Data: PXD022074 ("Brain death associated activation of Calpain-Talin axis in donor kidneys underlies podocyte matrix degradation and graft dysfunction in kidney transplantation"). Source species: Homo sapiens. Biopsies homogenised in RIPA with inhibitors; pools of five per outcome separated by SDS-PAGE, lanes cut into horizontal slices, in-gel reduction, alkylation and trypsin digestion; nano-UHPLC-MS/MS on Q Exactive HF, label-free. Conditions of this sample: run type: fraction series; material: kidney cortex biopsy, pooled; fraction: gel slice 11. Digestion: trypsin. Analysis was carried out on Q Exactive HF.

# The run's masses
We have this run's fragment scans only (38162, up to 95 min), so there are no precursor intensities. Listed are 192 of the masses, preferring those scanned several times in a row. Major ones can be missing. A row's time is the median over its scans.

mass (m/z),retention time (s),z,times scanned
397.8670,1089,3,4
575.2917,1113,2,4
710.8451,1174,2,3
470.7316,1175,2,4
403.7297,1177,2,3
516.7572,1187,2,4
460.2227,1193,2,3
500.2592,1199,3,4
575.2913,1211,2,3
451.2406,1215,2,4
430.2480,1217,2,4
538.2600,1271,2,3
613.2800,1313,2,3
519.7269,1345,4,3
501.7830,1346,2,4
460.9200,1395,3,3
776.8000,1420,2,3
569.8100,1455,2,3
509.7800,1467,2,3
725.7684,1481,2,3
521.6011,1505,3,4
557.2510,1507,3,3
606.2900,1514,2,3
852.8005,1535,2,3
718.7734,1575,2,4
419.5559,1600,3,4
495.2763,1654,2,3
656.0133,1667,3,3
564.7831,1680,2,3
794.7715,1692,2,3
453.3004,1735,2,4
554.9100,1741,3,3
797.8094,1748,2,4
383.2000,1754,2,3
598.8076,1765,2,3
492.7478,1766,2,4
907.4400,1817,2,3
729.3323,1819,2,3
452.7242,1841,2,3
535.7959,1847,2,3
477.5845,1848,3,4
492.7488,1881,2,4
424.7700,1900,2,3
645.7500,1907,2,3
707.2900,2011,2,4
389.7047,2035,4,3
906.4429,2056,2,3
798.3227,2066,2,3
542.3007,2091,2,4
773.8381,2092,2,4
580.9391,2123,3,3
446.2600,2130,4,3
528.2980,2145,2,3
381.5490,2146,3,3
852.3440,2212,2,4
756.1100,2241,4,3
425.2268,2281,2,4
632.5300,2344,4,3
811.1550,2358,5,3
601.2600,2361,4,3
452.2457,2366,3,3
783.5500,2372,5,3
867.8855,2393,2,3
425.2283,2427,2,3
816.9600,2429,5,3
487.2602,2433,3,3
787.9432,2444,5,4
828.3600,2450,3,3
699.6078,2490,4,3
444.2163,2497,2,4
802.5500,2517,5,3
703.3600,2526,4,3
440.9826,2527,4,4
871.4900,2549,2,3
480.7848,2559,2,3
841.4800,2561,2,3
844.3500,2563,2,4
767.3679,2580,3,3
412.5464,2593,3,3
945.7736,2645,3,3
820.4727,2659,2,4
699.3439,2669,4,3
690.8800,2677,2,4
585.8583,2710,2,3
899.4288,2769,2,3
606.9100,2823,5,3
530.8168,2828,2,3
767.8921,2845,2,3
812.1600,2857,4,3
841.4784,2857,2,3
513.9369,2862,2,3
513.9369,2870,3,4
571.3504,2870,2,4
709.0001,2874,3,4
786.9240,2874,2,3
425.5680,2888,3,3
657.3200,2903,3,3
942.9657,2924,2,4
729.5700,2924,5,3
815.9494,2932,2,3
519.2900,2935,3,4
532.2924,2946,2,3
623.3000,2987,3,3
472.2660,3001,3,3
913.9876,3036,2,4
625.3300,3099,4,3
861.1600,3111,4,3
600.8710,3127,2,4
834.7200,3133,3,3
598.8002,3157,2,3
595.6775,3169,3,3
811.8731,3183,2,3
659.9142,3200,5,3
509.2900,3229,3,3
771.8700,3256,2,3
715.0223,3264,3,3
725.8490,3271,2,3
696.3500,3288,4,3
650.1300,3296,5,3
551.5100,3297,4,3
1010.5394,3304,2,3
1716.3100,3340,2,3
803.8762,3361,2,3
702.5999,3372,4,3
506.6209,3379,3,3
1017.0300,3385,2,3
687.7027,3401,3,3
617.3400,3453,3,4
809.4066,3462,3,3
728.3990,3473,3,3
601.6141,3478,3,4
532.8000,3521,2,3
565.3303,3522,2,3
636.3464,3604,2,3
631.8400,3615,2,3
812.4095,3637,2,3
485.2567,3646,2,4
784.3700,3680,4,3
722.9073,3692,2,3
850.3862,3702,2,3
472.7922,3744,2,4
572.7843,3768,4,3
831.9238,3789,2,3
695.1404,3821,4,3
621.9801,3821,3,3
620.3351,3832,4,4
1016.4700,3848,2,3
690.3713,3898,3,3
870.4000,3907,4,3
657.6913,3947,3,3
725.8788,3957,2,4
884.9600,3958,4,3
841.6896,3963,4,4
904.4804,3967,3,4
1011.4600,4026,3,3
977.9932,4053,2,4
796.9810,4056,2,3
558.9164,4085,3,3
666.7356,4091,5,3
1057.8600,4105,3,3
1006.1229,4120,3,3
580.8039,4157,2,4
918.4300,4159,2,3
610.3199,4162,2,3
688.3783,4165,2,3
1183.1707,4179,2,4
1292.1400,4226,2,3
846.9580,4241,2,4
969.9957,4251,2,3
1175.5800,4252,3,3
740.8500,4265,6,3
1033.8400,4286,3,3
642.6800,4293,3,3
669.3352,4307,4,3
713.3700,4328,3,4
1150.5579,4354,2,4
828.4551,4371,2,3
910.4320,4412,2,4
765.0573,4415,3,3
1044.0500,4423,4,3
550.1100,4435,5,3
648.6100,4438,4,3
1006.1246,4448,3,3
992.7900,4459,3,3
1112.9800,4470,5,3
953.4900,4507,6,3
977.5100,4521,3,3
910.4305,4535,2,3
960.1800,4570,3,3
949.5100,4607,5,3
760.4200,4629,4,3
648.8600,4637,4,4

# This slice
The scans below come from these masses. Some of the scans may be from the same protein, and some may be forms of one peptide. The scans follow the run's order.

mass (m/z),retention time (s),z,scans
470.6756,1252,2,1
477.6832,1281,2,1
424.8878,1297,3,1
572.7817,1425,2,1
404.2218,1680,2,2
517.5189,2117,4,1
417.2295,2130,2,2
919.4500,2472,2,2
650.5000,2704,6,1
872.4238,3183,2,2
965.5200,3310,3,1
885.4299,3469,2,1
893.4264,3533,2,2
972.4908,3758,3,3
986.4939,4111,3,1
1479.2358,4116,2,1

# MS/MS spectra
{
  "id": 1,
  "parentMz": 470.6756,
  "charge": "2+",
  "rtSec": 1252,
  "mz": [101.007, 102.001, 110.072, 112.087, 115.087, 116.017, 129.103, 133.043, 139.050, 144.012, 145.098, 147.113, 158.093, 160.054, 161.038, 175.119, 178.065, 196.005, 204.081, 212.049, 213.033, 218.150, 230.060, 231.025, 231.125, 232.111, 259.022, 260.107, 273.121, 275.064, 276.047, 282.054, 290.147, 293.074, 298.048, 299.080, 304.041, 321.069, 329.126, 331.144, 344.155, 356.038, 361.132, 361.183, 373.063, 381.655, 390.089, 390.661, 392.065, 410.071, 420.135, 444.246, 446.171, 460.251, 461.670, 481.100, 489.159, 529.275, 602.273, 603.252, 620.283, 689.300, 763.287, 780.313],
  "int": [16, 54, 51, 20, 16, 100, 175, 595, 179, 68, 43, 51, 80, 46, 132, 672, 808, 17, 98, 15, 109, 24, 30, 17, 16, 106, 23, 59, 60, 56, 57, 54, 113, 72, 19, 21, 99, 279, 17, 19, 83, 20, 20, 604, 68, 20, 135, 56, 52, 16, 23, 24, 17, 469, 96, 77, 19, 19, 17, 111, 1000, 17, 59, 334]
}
Ranked matches:
1. C[Carbamidomethyl]C[Carbamidomethyl]C[Carbamidomethyl]VADR | 99%
Protein: Succinate dehydrogenase [ubiquinone] flavoprotein subunit, mitochondrial (SDHA, P31040)
Ions assigned:
620.283 y5
175.119 y1
361.183 y3
133.043 a1
460.251 y4
780.313 y6
321.069 b2
290.147 y2
603.252 y5-NH3
232.111 int(C[Carbamidomethyl]V-CO)
461.670 precursor-H2O 2+
344.155 y3-NH3
158.093 y1-NH3
481.100 b3
293.074 a2
273.121 y2-NH3
763.287 y6-NH3
260.107 int(C[Carbamidomethyl]V)
390.661 y6 2+
420.135 int(C[Carbamidomethyl]C[Carbamidomethyl]V)
381.655 y6-H2O 2+
112.087 imm R-NH3
331.144 int(C[Carbamidomethyl]VA)
446.171 int(C[Carbamidomethyl]VAD)
602.273 y5-H2O

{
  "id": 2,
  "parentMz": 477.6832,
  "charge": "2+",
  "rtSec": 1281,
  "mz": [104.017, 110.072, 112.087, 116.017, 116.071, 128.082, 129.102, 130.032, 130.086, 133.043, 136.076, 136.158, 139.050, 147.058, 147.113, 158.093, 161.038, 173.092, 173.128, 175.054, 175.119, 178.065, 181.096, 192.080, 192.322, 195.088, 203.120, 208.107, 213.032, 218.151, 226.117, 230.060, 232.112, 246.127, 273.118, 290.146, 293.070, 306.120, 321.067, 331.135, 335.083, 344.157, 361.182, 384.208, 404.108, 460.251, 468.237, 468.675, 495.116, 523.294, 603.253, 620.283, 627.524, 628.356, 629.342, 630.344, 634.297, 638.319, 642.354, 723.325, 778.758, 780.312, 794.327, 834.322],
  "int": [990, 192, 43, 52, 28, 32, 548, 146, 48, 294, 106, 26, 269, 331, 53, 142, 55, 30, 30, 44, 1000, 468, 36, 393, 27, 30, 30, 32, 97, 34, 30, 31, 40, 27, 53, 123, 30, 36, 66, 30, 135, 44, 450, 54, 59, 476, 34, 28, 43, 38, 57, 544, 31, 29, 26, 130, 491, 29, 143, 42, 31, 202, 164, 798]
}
Against scan 1, the neutral mass is about 14.02 Da heavier. The peaks in common include scan 1's y1, y2, y3, y4 and y5. Moved by the same mass: that scan's b2 to 335.083, b3 to 495.116, y6 to 794.327.
Ranked matches:
1. C[Carbamidomethyl]C[Propionamide]C[Carbamidomethyl]VADR | 90%
Protein: Succinate dehydrogenase [ubiquinone] flavoprotein subunit, mitochondrial (SDHA, P31040)
Ions assigned:
175.119 y1
620.283 y5
460.251 y4
361.182 y3
133.043 a1
794.327 y6
158.093 y1-NH3
335.083 b2
290.146 y2
603.253 y5-NH3
273.118 y2-NH3
344.157 y3-NH3
112.087 imm R-NH3
495.116 b3
468.675 precursor-H2O 2+

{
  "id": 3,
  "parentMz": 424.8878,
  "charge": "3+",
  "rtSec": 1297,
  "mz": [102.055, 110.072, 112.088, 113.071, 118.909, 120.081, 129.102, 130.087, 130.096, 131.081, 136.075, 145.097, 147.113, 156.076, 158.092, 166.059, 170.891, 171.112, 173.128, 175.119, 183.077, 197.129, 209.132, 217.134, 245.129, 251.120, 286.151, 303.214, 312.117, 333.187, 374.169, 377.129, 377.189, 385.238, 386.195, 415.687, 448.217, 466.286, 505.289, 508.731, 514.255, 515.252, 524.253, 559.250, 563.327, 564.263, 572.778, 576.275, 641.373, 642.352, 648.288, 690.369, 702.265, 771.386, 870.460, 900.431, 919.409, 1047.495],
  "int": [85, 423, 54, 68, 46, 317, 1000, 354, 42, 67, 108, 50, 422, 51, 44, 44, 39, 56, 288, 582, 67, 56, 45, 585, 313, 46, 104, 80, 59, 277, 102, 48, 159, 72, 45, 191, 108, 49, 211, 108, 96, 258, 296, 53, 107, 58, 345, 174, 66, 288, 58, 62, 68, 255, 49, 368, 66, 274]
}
Ranked matches:
1. KPFEEHW[Oxidation]RK | 75%
Protein: Succinate dehydrogenase [ubiquinone] flavoprotein subunit, mitochondrial (SDHA, P31040), if the peptide is right
Ions assigned:
129.102 y1-H2O
217.134 int(PF-CO)
110.072 imm H
147.113 y1
900.431 y6
130.087 y1-NH3
572.778 y8 2+
120.081 imm F
245.129 int(PF)
524.253 y7 2+
642.352 y4
1047.495 y7
515.252 y7-H2O 2+
771.386 y5
505.289 y3
377.189 y5-H2O 2+
374.169 int(PFE)
102.055 imm E
303.214 y2
564.263 y8-NH3 2+
112.088 imm R-NH3
386.195 y5 2+
209.132 b2-NH3

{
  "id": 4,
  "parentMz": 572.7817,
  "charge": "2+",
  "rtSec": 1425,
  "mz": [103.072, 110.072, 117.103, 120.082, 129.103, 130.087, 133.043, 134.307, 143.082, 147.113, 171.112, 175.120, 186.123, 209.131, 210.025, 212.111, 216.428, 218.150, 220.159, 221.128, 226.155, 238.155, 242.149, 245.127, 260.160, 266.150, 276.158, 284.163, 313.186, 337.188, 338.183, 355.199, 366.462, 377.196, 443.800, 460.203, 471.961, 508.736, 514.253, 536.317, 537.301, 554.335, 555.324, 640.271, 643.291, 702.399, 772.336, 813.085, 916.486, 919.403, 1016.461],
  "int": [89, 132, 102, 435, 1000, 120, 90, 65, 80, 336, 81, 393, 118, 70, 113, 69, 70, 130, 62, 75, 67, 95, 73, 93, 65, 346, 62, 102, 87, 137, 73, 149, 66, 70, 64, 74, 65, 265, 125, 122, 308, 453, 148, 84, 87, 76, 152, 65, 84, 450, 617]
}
Ranked matches:
1. KPFEEHW[Oxidation]R | 75%
Protein: Succinate dehydrogenase [ubiquinone] flavoprotein subunit, mitochondrial (SDHA, P31040), if the peptide is right
Ions assigned:
1016.461 y7
919.403 y6
120.082 imm F
175.120 y1
508.736 y7 2+
772.336 y5
110.072 imm H
514.253 y3
643.291 y4
640.271 int(PFEEH)
460.203 y6 2+
377.196 y2
209.131 b2-NH3
226.155 b2

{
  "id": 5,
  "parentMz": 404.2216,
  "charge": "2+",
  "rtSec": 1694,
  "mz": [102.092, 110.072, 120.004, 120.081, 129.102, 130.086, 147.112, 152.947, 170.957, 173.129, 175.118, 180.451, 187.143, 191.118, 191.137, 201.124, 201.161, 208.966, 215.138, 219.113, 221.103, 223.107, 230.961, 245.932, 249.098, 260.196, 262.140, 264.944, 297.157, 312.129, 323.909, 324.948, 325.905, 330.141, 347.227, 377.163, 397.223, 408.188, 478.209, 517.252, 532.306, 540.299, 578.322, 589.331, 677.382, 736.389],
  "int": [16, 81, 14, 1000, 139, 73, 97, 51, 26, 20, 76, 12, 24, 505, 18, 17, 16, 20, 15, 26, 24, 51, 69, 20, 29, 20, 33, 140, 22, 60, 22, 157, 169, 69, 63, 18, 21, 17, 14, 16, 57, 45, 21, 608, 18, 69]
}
Ranked matches:
1. AFGGQSLK | 99%
Protein: Succinate dehydrogenase [ubiquinone] flavoprotein subunit, mitochondrial (SDHA, P31040)
Ions assigned:
120.081 imm F
589.331 y6
191.118 a2
129.102 y1-H2O
147.112 y1
130.086 y1-NH3
736.389 y7
330.141 int(GGQS)
347.227 y3
532.306 y5
219.113 b2
173.129 int(SL-CO)
260.196 y2
201.124 int(SL)

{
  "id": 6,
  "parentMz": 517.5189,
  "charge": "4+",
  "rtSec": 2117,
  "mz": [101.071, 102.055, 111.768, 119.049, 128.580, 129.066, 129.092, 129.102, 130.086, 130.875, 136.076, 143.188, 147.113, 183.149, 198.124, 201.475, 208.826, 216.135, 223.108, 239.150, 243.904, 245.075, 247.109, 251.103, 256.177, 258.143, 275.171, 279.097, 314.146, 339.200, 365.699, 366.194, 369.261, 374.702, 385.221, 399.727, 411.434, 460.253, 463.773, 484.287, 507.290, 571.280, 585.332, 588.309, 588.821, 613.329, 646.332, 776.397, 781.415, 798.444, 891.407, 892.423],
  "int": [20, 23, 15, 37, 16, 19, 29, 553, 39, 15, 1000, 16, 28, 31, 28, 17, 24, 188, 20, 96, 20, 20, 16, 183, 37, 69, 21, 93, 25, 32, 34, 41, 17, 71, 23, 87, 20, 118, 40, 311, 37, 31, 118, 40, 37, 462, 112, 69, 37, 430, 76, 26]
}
Ranked matches:
1. VRIDEYDYSKPIQGQQK | 99%
Protein: Succinate dehydrogenase [ubiquinone] flavoprotein subunit, mitochondrial (SDHA, P31040)
Ions assigned:
136.076 imm Y
129.102 y1-H2O
613.329 b5
798.444 y7
484.287 b4
216.135 int(SK)
251.103 int(YS)
460.253 y4
585.332 a5
646.332 y11 2+
239.150 b2-NH3
279.097 int(YD)
399.727 y7 2+
258.143 y2-NH3
776.397 b6
588.309 y5
463.773 y8 2+
130.086 y1-NH3
781.415 y7-NH3
256.177 b2
588.821 y10 2+
507.290 y9 2+
339.200 int(PIQ)
571.280 y5-NH3
198.124 int(SK-H2O)
147.113 y1
314.146 int(QGQ)
385.221 y3-H2O
102.055 imm E
275.171 y2
245.075 int(DE)
223.108 int(YS-CO)
101.071 imm Q
369.261 b3

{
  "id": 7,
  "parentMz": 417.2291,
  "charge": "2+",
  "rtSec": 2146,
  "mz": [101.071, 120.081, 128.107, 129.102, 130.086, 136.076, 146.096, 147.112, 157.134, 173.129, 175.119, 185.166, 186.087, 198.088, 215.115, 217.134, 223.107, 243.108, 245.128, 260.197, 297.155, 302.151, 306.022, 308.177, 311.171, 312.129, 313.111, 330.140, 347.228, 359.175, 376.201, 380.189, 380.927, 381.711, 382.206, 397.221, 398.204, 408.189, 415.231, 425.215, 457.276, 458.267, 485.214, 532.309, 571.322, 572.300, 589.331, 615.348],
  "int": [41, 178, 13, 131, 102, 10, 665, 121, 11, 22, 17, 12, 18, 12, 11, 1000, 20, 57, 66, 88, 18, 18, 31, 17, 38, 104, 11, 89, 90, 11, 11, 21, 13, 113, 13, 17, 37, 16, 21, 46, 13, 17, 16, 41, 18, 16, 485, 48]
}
Against scan 5, the neutral mass is about 26.01 Da heavier. The peaks in common include scan 5's y1, y2, y3, y5 and y6. Shifted by that mass: that scan's b2 to 245.128.
Ranked matches:
1. [Delta:H(2)C(2)]-AFGGQSLK | 75%
Protein: Succinate dehydrogenase [ubiquinone] flavoprotein subunit, mitochondrial (SDHA, P31040), if the peptide is right
Ions assigned:
217.134 a2
589.331 y6
120.081 imm F
129.102 y1-H2O
147.112 y1
130.086 y1-NH3
347.228 y3
330.140 int(GGQS)
260.197 y2
245.128 b2
243.108 int(GGQ)
532.309 y5
101.071 imm Q
571.322 y6-H2O
302.151 b3
186.087 int(GQ)
458.267 y4-NH3
572.300 y6-NH3
457.276 y4-H2O
359.175 b4

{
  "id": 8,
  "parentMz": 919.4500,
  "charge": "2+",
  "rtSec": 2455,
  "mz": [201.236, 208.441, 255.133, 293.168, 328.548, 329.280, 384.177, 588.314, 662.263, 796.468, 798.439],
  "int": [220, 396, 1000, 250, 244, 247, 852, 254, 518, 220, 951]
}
Ranked matches:
1. [Delta:H(2)C(2)]-IDEYDYSKPIQGQQK | 40%
Protein: Succinate dehydrogenase [ubiquinone] flavoprotein subunit, mitochondrial (SDHA, P31040), if the peptide is right
Ions assigned:
255.133 b2
798.439 y7
384.177 b3
662.263 b5
588.314 y5

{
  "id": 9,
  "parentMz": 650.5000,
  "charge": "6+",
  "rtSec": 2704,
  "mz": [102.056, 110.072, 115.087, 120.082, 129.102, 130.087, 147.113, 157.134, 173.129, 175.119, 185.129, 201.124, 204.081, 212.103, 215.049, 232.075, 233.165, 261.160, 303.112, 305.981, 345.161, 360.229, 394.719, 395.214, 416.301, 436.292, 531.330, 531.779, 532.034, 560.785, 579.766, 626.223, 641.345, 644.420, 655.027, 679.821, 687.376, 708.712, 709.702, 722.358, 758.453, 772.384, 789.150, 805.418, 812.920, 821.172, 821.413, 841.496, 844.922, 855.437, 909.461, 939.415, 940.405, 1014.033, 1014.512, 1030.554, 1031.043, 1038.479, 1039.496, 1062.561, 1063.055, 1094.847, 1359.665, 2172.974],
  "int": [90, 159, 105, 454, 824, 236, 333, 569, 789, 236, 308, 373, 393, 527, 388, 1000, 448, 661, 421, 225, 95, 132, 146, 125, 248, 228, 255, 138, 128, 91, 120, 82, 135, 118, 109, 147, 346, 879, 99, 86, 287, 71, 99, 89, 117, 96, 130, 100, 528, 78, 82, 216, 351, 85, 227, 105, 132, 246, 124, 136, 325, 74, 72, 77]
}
Ranked matches:
1. AC[Carbamidomethyl]ALSIEESC[Carbamidomethyl]RPGDKVPPIKPNAGEESVM[Oxidation]NLDKLR selected as M+1 | 90%
Protein: Succinate dehydrogenase [ubiquinone] flavoprotein subunit, mitochondrial (SDHA, P31040)
Ions assigned:
232.075 b2
708.712 y19 3+
844.922 y15 2+
303.112 b3
204.081 a2
1063.055 y19 2+ M+1
758.453 y6
531.330 y4
416.301 y3
175.119 y1
436.292 int(PPIK)
1062.561 y19 2+
644.420 y5
812.920 y15-CH4SO 2+
1030.554 y19-CH4SO 2+
841.496 y7-CH4SO
345.161 int(C[Carbamidomethyl]AL)
102.056 imm E
1014.033 y18 2+

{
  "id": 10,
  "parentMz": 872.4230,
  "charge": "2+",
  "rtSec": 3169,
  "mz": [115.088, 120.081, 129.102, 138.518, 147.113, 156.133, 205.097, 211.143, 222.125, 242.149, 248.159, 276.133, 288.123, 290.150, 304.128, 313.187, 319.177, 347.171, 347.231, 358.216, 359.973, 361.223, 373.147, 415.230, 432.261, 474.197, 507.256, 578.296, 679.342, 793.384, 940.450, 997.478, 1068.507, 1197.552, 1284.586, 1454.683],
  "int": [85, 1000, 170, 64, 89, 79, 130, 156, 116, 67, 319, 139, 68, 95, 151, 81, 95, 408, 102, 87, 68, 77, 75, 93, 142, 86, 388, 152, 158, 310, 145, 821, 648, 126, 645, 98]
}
Ranked matches:
1. AAFGLSEAGFNTAC[Carbamidomethyl]VTK | 99%
Protein: Succinate dehydrogenase [ubiquinone] flavoprotein subunit, mitochondrial (SDHA, P31040)
Ions assigned:
120.081 imm F
997.478 y9
1068.507 y10
1284.586 y12
347.171 b4
507.256 y4
248.159 y2
793.384 y7
129.102 y1-H2O
679.342 y6
578.296 y5
940.450 y8
276.133 int(AFG)
205.097 int(FG)
1197.552 y11
347.231 y3
1454.683 y14
319.177 a4
290.150 b3
147.113 y1
115.088 a2

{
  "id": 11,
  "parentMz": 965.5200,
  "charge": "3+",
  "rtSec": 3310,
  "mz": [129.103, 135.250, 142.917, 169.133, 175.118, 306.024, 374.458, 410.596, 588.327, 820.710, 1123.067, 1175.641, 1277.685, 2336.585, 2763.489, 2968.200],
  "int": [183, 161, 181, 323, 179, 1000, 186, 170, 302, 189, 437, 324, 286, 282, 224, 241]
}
Ranked matches:
1. EPIPVLPTVHYNMGGIPTNYKGQVLR selected as M+1 | 60%
Protein: Succinate dehydrogenase [ubiquinone] flavoprotein subunit, mitochondrial (SDHA, P31040), if the peptide is right
Ions assigned:
1123.067 y20 2+
1175.641 y10
588.327 y10 2+
1277.685 y23 2+
175.118 y1

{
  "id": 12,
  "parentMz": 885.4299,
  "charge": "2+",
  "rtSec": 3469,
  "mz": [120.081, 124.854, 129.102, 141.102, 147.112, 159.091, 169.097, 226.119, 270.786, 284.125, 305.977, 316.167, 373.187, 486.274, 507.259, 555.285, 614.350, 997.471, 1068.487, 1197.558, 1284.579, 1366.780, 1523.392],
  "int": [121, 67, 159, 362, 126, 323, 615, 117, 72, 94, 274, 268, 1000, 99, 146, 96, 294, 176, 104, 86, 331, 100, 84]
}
Relative to scan 10, this peptide measures about 26.01 Da heavier. The peaks in common include scan 10's y1, y4, y9, y11 and y12. Moved by the same mass: that scan's b3 to 316.167, b4 to 373.187.
Ranked matches:
1. [Delta:H(2)C(2)]-AAFGLSEAGFNTAC[Carbamidomethyl]VTK | 85%
Protein: Succinate dehydrogenase [ubiquinone] flavoprotein subunit, mitochondrial (SDHA, P31040)
Ions assigned:
373.187 b4
169.097 b2
141.102 a2
1284.579 y12
316.167 b3
997.471 y9
129.102 y1-H2O
507.259 y4
147.112 y1
120.081 imm F
486.274 b5
555.285 b6-H2O
1197.558 y11

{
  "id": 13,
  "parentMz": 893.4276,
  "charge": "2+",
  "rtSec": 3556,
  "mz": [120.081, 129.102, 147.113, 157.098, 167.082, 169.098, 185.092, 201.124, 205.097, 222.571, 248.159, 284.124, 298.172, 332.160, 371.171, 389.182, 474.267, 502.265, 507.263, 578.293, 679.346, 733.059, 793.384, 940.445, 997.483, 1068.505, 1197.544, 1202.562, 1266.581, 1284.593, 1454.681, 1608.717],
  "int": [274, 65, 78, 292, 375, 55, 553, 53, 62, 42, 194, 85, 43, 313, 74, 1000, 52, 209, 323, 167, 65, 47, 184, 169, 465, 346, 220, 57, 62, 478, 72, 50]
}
Relative to scan 10, this peptide measures about 42.01 Da heavier. Shared peaks include that scan's y6, y7, y8, y9, y10, y11, y12 and y14. Moved by the same mass: that scan's b3 to 332.160, b4 to 389.182.
Ranked matches:
1. [Acetyl]-AAFGLSEAGFNTAC[Carbamidomethyl]VTK | 85%
Protein: Succinate dehydrogenase [ubiquinone] flavoprotein subunit, mitochondrial (SDHA, P31040)
Ions assigned:
389.182 b4
185.092 b2
1284.593 y12
997.483 y9
167.082 b2-H2O
1068.505 y10
507.263 y4
332.160 b3
157.098 a2
120.081 imm F
1197.544 y11
502.265 b5
248.159 y2
793.384 y7
940.445 y8
578.293 y5
147.113 y1
371.171 b4-H2O
1454.681 y14
679.346 y6
129.102 y1-H2O
1266.581 y12-H2O
205.097 int(FG)
201.124 int(LS)
474.267 a5

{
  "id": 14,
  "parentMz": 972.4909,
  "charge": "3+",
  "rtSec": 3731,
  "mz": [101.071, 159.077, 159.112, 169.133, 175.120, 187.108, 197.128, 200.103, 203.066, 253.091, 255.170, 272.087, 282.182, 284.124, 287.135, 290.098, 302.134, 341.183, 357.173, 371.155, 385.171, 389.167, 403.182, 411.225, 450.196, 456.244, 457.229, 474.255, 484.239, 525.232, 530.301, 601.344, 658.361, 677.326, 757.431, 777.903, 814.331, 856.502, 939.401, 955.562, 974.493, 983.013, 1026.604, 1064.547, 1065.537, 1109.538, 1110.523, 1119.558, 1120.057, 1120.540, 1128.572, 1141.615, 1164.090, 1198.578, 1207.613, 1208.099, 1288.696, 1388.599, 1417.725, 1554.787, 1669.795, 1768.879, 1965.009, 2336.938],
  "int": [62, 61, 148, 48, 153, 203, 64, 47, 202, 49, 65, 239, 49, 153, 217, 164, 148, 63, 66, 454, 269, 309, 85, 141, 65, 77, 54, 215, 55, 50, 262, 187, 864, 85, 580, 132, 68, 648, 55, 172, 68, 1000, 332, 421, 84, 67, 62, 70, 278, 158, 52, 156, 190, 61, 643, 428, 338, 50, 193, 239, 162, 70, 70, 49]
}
Ranked matches:
1. VSDSISAQYPVVDHEFDAVVVGAGGAGLR | 99%
Protein: Succinate dehydrogenase [ubiquinone] flavoprotein subunit, mitochondrial (SDHA, P31040)
Ions assigned:
983.013 y20 2+
658.361 y8
856.502 y10
1207.613 y24 2+
757.431 y9
371.155 b4-H2O
1064.547 y21 2+
1288.696 y14
1026.604 y12
389.167 b4
1120.057 y22-NH3 2+
530.301 y6
272.087 int(SDS-H2O)
1554.787 y16
287.135 int(SAQ)
187.108 b2
203.066 int(SD)
1417.725 y15
1164.090 y23 2+
601.344 y7
955.562 y11
290.098 int(SDS)
1120.540 b21-H2O 2+
1141.615 y13
175.120 y1
284.124 b3-H2O
302.134 b3
159.112 a2
411.225 int(PVVD)
777.903 y16 2+
677.326 int(PVVDHE)
403.182 int(SDSI)
1768.879 y18
1965.009 y20
1119.558 y22-H2O 2+
974.493 y20-NH3 2+
450.196 int(SAQY)
197.128 int(PV)
101.071 imm Q
159.077 int(SA)
484.239 b5-H2O
1128.572 y22 2+
253.091 int(DH)
169.133 int(PV-CO)
200.103 int(AQ)

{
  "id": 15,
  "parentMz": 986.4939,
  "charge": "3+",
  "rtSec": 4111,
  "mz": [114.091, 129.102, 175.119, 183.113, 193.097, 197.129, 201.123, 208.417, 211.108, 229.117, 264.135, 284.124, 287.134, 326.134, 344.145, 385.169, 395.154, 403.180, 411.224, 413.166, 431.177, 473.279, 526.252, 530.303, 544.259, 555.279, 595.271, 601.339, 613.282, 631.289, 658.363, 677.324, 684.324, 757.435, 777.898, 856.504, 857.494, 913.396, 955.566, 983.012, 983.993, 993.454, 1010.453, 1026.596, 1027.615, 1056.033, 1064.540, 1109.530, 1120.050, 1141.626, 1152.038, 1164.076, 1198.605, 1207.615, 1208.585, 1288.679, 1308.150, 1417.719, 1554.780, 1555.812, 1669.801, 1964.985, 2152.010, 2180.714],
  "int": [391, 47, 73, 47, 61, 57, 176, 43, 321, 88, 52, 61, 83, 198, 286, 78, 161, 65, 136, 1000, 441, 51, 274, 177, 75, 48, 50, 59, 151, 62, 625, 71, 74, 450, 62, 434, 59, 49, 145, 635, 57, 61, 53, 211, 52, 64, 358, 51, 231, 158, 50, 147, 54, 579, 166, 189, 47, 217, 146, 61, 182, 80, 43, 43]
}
Against scan 14, this peptide measures about 42.01 Da heavier. Shared peaks include scan 14's y15, y16, y16 2+, y20, y20 2+, y21 2+, y23 2+ and y24 2+. Moved by the same mass: that scan's b2 to 229.117, b3 to 344.145, b4 to 431.177.
Ranked matches:
1. [Acetyl]-VSDSISAQYPVVDHEFDAVVVGAGGAGLR | 90%
Protein: Succinate dehydrogenase [ubiquinone] flavoprotein subunit, mitochondrial (SDHA, P31040)
Ions assigned:
413.166 b4-H2O
983.012 y20 2+
658.363 y8
1207.615 y24 2+
757.435 y9
431.177 b4
856.504 y10
114.091 a1
1064.540 y21 2+
211.108 b2-H2O
344.145 b3
526.252 b5-H2O
1120.050 y22-NH3 2+
1417.719 y15
1026.596 y12
326.134 b3-H2O
1288.679 y14
1669.801 b15
530.303 y6
201.123 a2
1141.626 y13
613.282 b6-H2O
1164.076 y23 2+
1554.780 y16
955.566 y11
411.224 int(PVVD)
229.117 b2
287.134 int(SAQ)
1964.985 y20
544.259 b5
684.324 b7-H2O
175.119 y1
677.324 int(PVVDHE)
403.180 a4
1056.033 y21-NH3 2+
777.898 y16 2+
631.289 b6
993.454 b9
601.339 y7
197.129 int(PV)
1198.605 y24-H2O 2+
473.279 y5

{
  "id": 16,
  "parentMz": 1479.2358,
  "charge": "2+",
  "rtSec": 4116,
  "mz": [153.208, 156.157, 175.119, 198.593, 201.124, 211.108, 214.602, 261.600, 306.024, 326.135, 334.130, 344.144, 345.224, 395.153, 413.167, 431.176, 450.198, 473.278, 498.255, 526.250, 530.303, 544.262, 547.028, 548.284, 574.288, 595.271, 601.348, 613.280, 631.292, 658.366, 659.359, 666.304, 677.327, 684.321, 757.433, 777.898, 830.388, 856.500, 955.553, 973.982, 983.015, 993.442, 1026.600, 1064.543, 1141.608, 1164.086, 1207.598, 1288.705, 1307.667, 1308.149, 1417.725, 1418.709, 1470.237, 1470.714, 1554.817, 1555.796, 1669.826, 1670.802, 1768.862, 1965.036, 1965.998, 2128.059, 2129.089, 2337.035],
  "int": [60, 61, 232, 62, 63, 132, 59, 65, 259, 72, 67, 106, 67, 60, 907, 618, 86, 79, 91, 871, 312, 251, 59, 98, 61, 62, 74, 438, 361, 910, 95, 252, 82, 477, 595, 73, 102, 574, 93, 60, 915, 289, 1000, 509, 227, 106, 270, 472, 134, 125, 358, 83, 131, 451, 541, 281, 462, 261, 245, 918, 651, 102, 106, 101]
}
Same neutral mass as scan 15, at another charge and at about the same time. The peaks in common include that scan's y12, y14, y15, y16 2+, y20 2+, y21 2+, y23 2+ and y24 2+.
Ranked matches:
1. [Acetyl]-VSDSISAQYPVVDHEFDAVVVGAGGAGLR | 90%
Protein: Succinate dehydrogenase [ubiquinone] flavoprotein subunit, mitochondrial (SDHA, P31040)
Ions assigned:
1026.600 y12
1965.036 y20
983.015 y20 2+
658.366 y8
413.167 b4-H2O
526.250 b5-H2O
431.176 b4
757.433 y9
856.500 y10
1554.817 y16
1064.543 y21 2+
684.321 b7-H2O
1288.705 y14
1669.826 y17
1470.714 precursor-NH3 2+
613.280 b6-H2O
631.292 b6
1417.725 y15
530.303 y6
993.442 b9
1207.598 y24 2+
544.262 b5
175.119 y1
1307.667 y26 2+
211.108 b2-H2O
1470.237 precursor-H2O 2+
1164.086 y23 2+
344.144 b3
830.388 b8
2128.059 y21
548.284 int(PVVDH)
955.553 y11
450.198 int(SAQY)
677.327 int(PVVDHE)
473.278 y5
601.348 y7
777.898 y16 2+
326.135 b3-H2O
345.224 y3
201.124 a2

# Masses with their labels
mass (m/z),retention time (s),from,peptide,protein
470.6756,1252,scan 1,C[Carbamidomethyl]C[Carbamidomethyl]C[Carbamidomethyl]VADR,SDHA
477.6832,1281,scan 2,C[Carbamidomethyl]C[Propionamide]C[Carbamidomethyl]VADR,SDHA
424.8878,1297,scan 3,KPFEEHW[Oxidation]RK (uncertain),"SDHA, if the peptide is right"
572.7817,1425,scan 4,KPFEEHW[Oxidation]R (uncertain),"SDHA, if the peptide is right"
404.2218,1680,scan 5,AFGGQSLK,SDHA
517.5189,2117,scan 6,VRIDEYDYSKPIQGQQK,SDHA
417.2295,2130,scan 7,[Delta:H(2)C(2)]-AFGGQSLK (uncertain),"SDHA, if the peptide is right"
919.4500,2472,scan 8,[Delta:H(2)C(2)]-IDEYDYSKPIQGQQK (only a guess),"SDHA, if the peptide is right"
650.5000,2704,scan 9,AC[Carbamidomethyl]ALSIEESC[Carbamidomethyl]RPGDKVPPIKPNAGEESVM[Oxidation]NLDKLR selected as M+1,SDHA
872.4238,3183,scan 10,AAFGLSEAGFNTAC[Carbamidomethyl]VTK,SDHA
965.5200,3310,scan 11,EPIPVLPTVHYNMGGIPTNYKGQVLR selected as M+1 (uncertain),"SDHA, if the peptide is right"
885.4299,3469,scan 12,[Delta:H(2)C(2)]-AAFGLSEAGFNTAC[Carbamidomethyl]VTK,SDHA
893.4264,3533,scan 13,[Acetyl]-AAFGLSEAGFNTAC[Carbamidomethyl]VTK,SDHA
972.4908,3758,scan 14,VSDSISAQYPVVDHEFDAVVVGAGGAGLR,SDHA
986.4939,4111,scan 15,[Acetyl]-VSDSISAQYPVVDHEFDAVVVGAGGAGLR,SDHA
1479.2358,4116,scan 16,[Acetyl]-VSDSISAQYPVVDHEFDAVVVGAGGAGLR,SDHA

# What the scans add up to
- Scans 1, 2, 5, 6, 9, 10, 12, 13, 14, 15 and 16: 6 peptides of Succinate dehydrogenase [ubiquinone] flavoprotein subunit, mitochondrial (SDHA, P31040). These scans cover residues 47-92, 172-179, 189-195, 466-500 and 599-615 of its 664 residues. Scans 3, 4, 7, 8 and 11 may belong here too.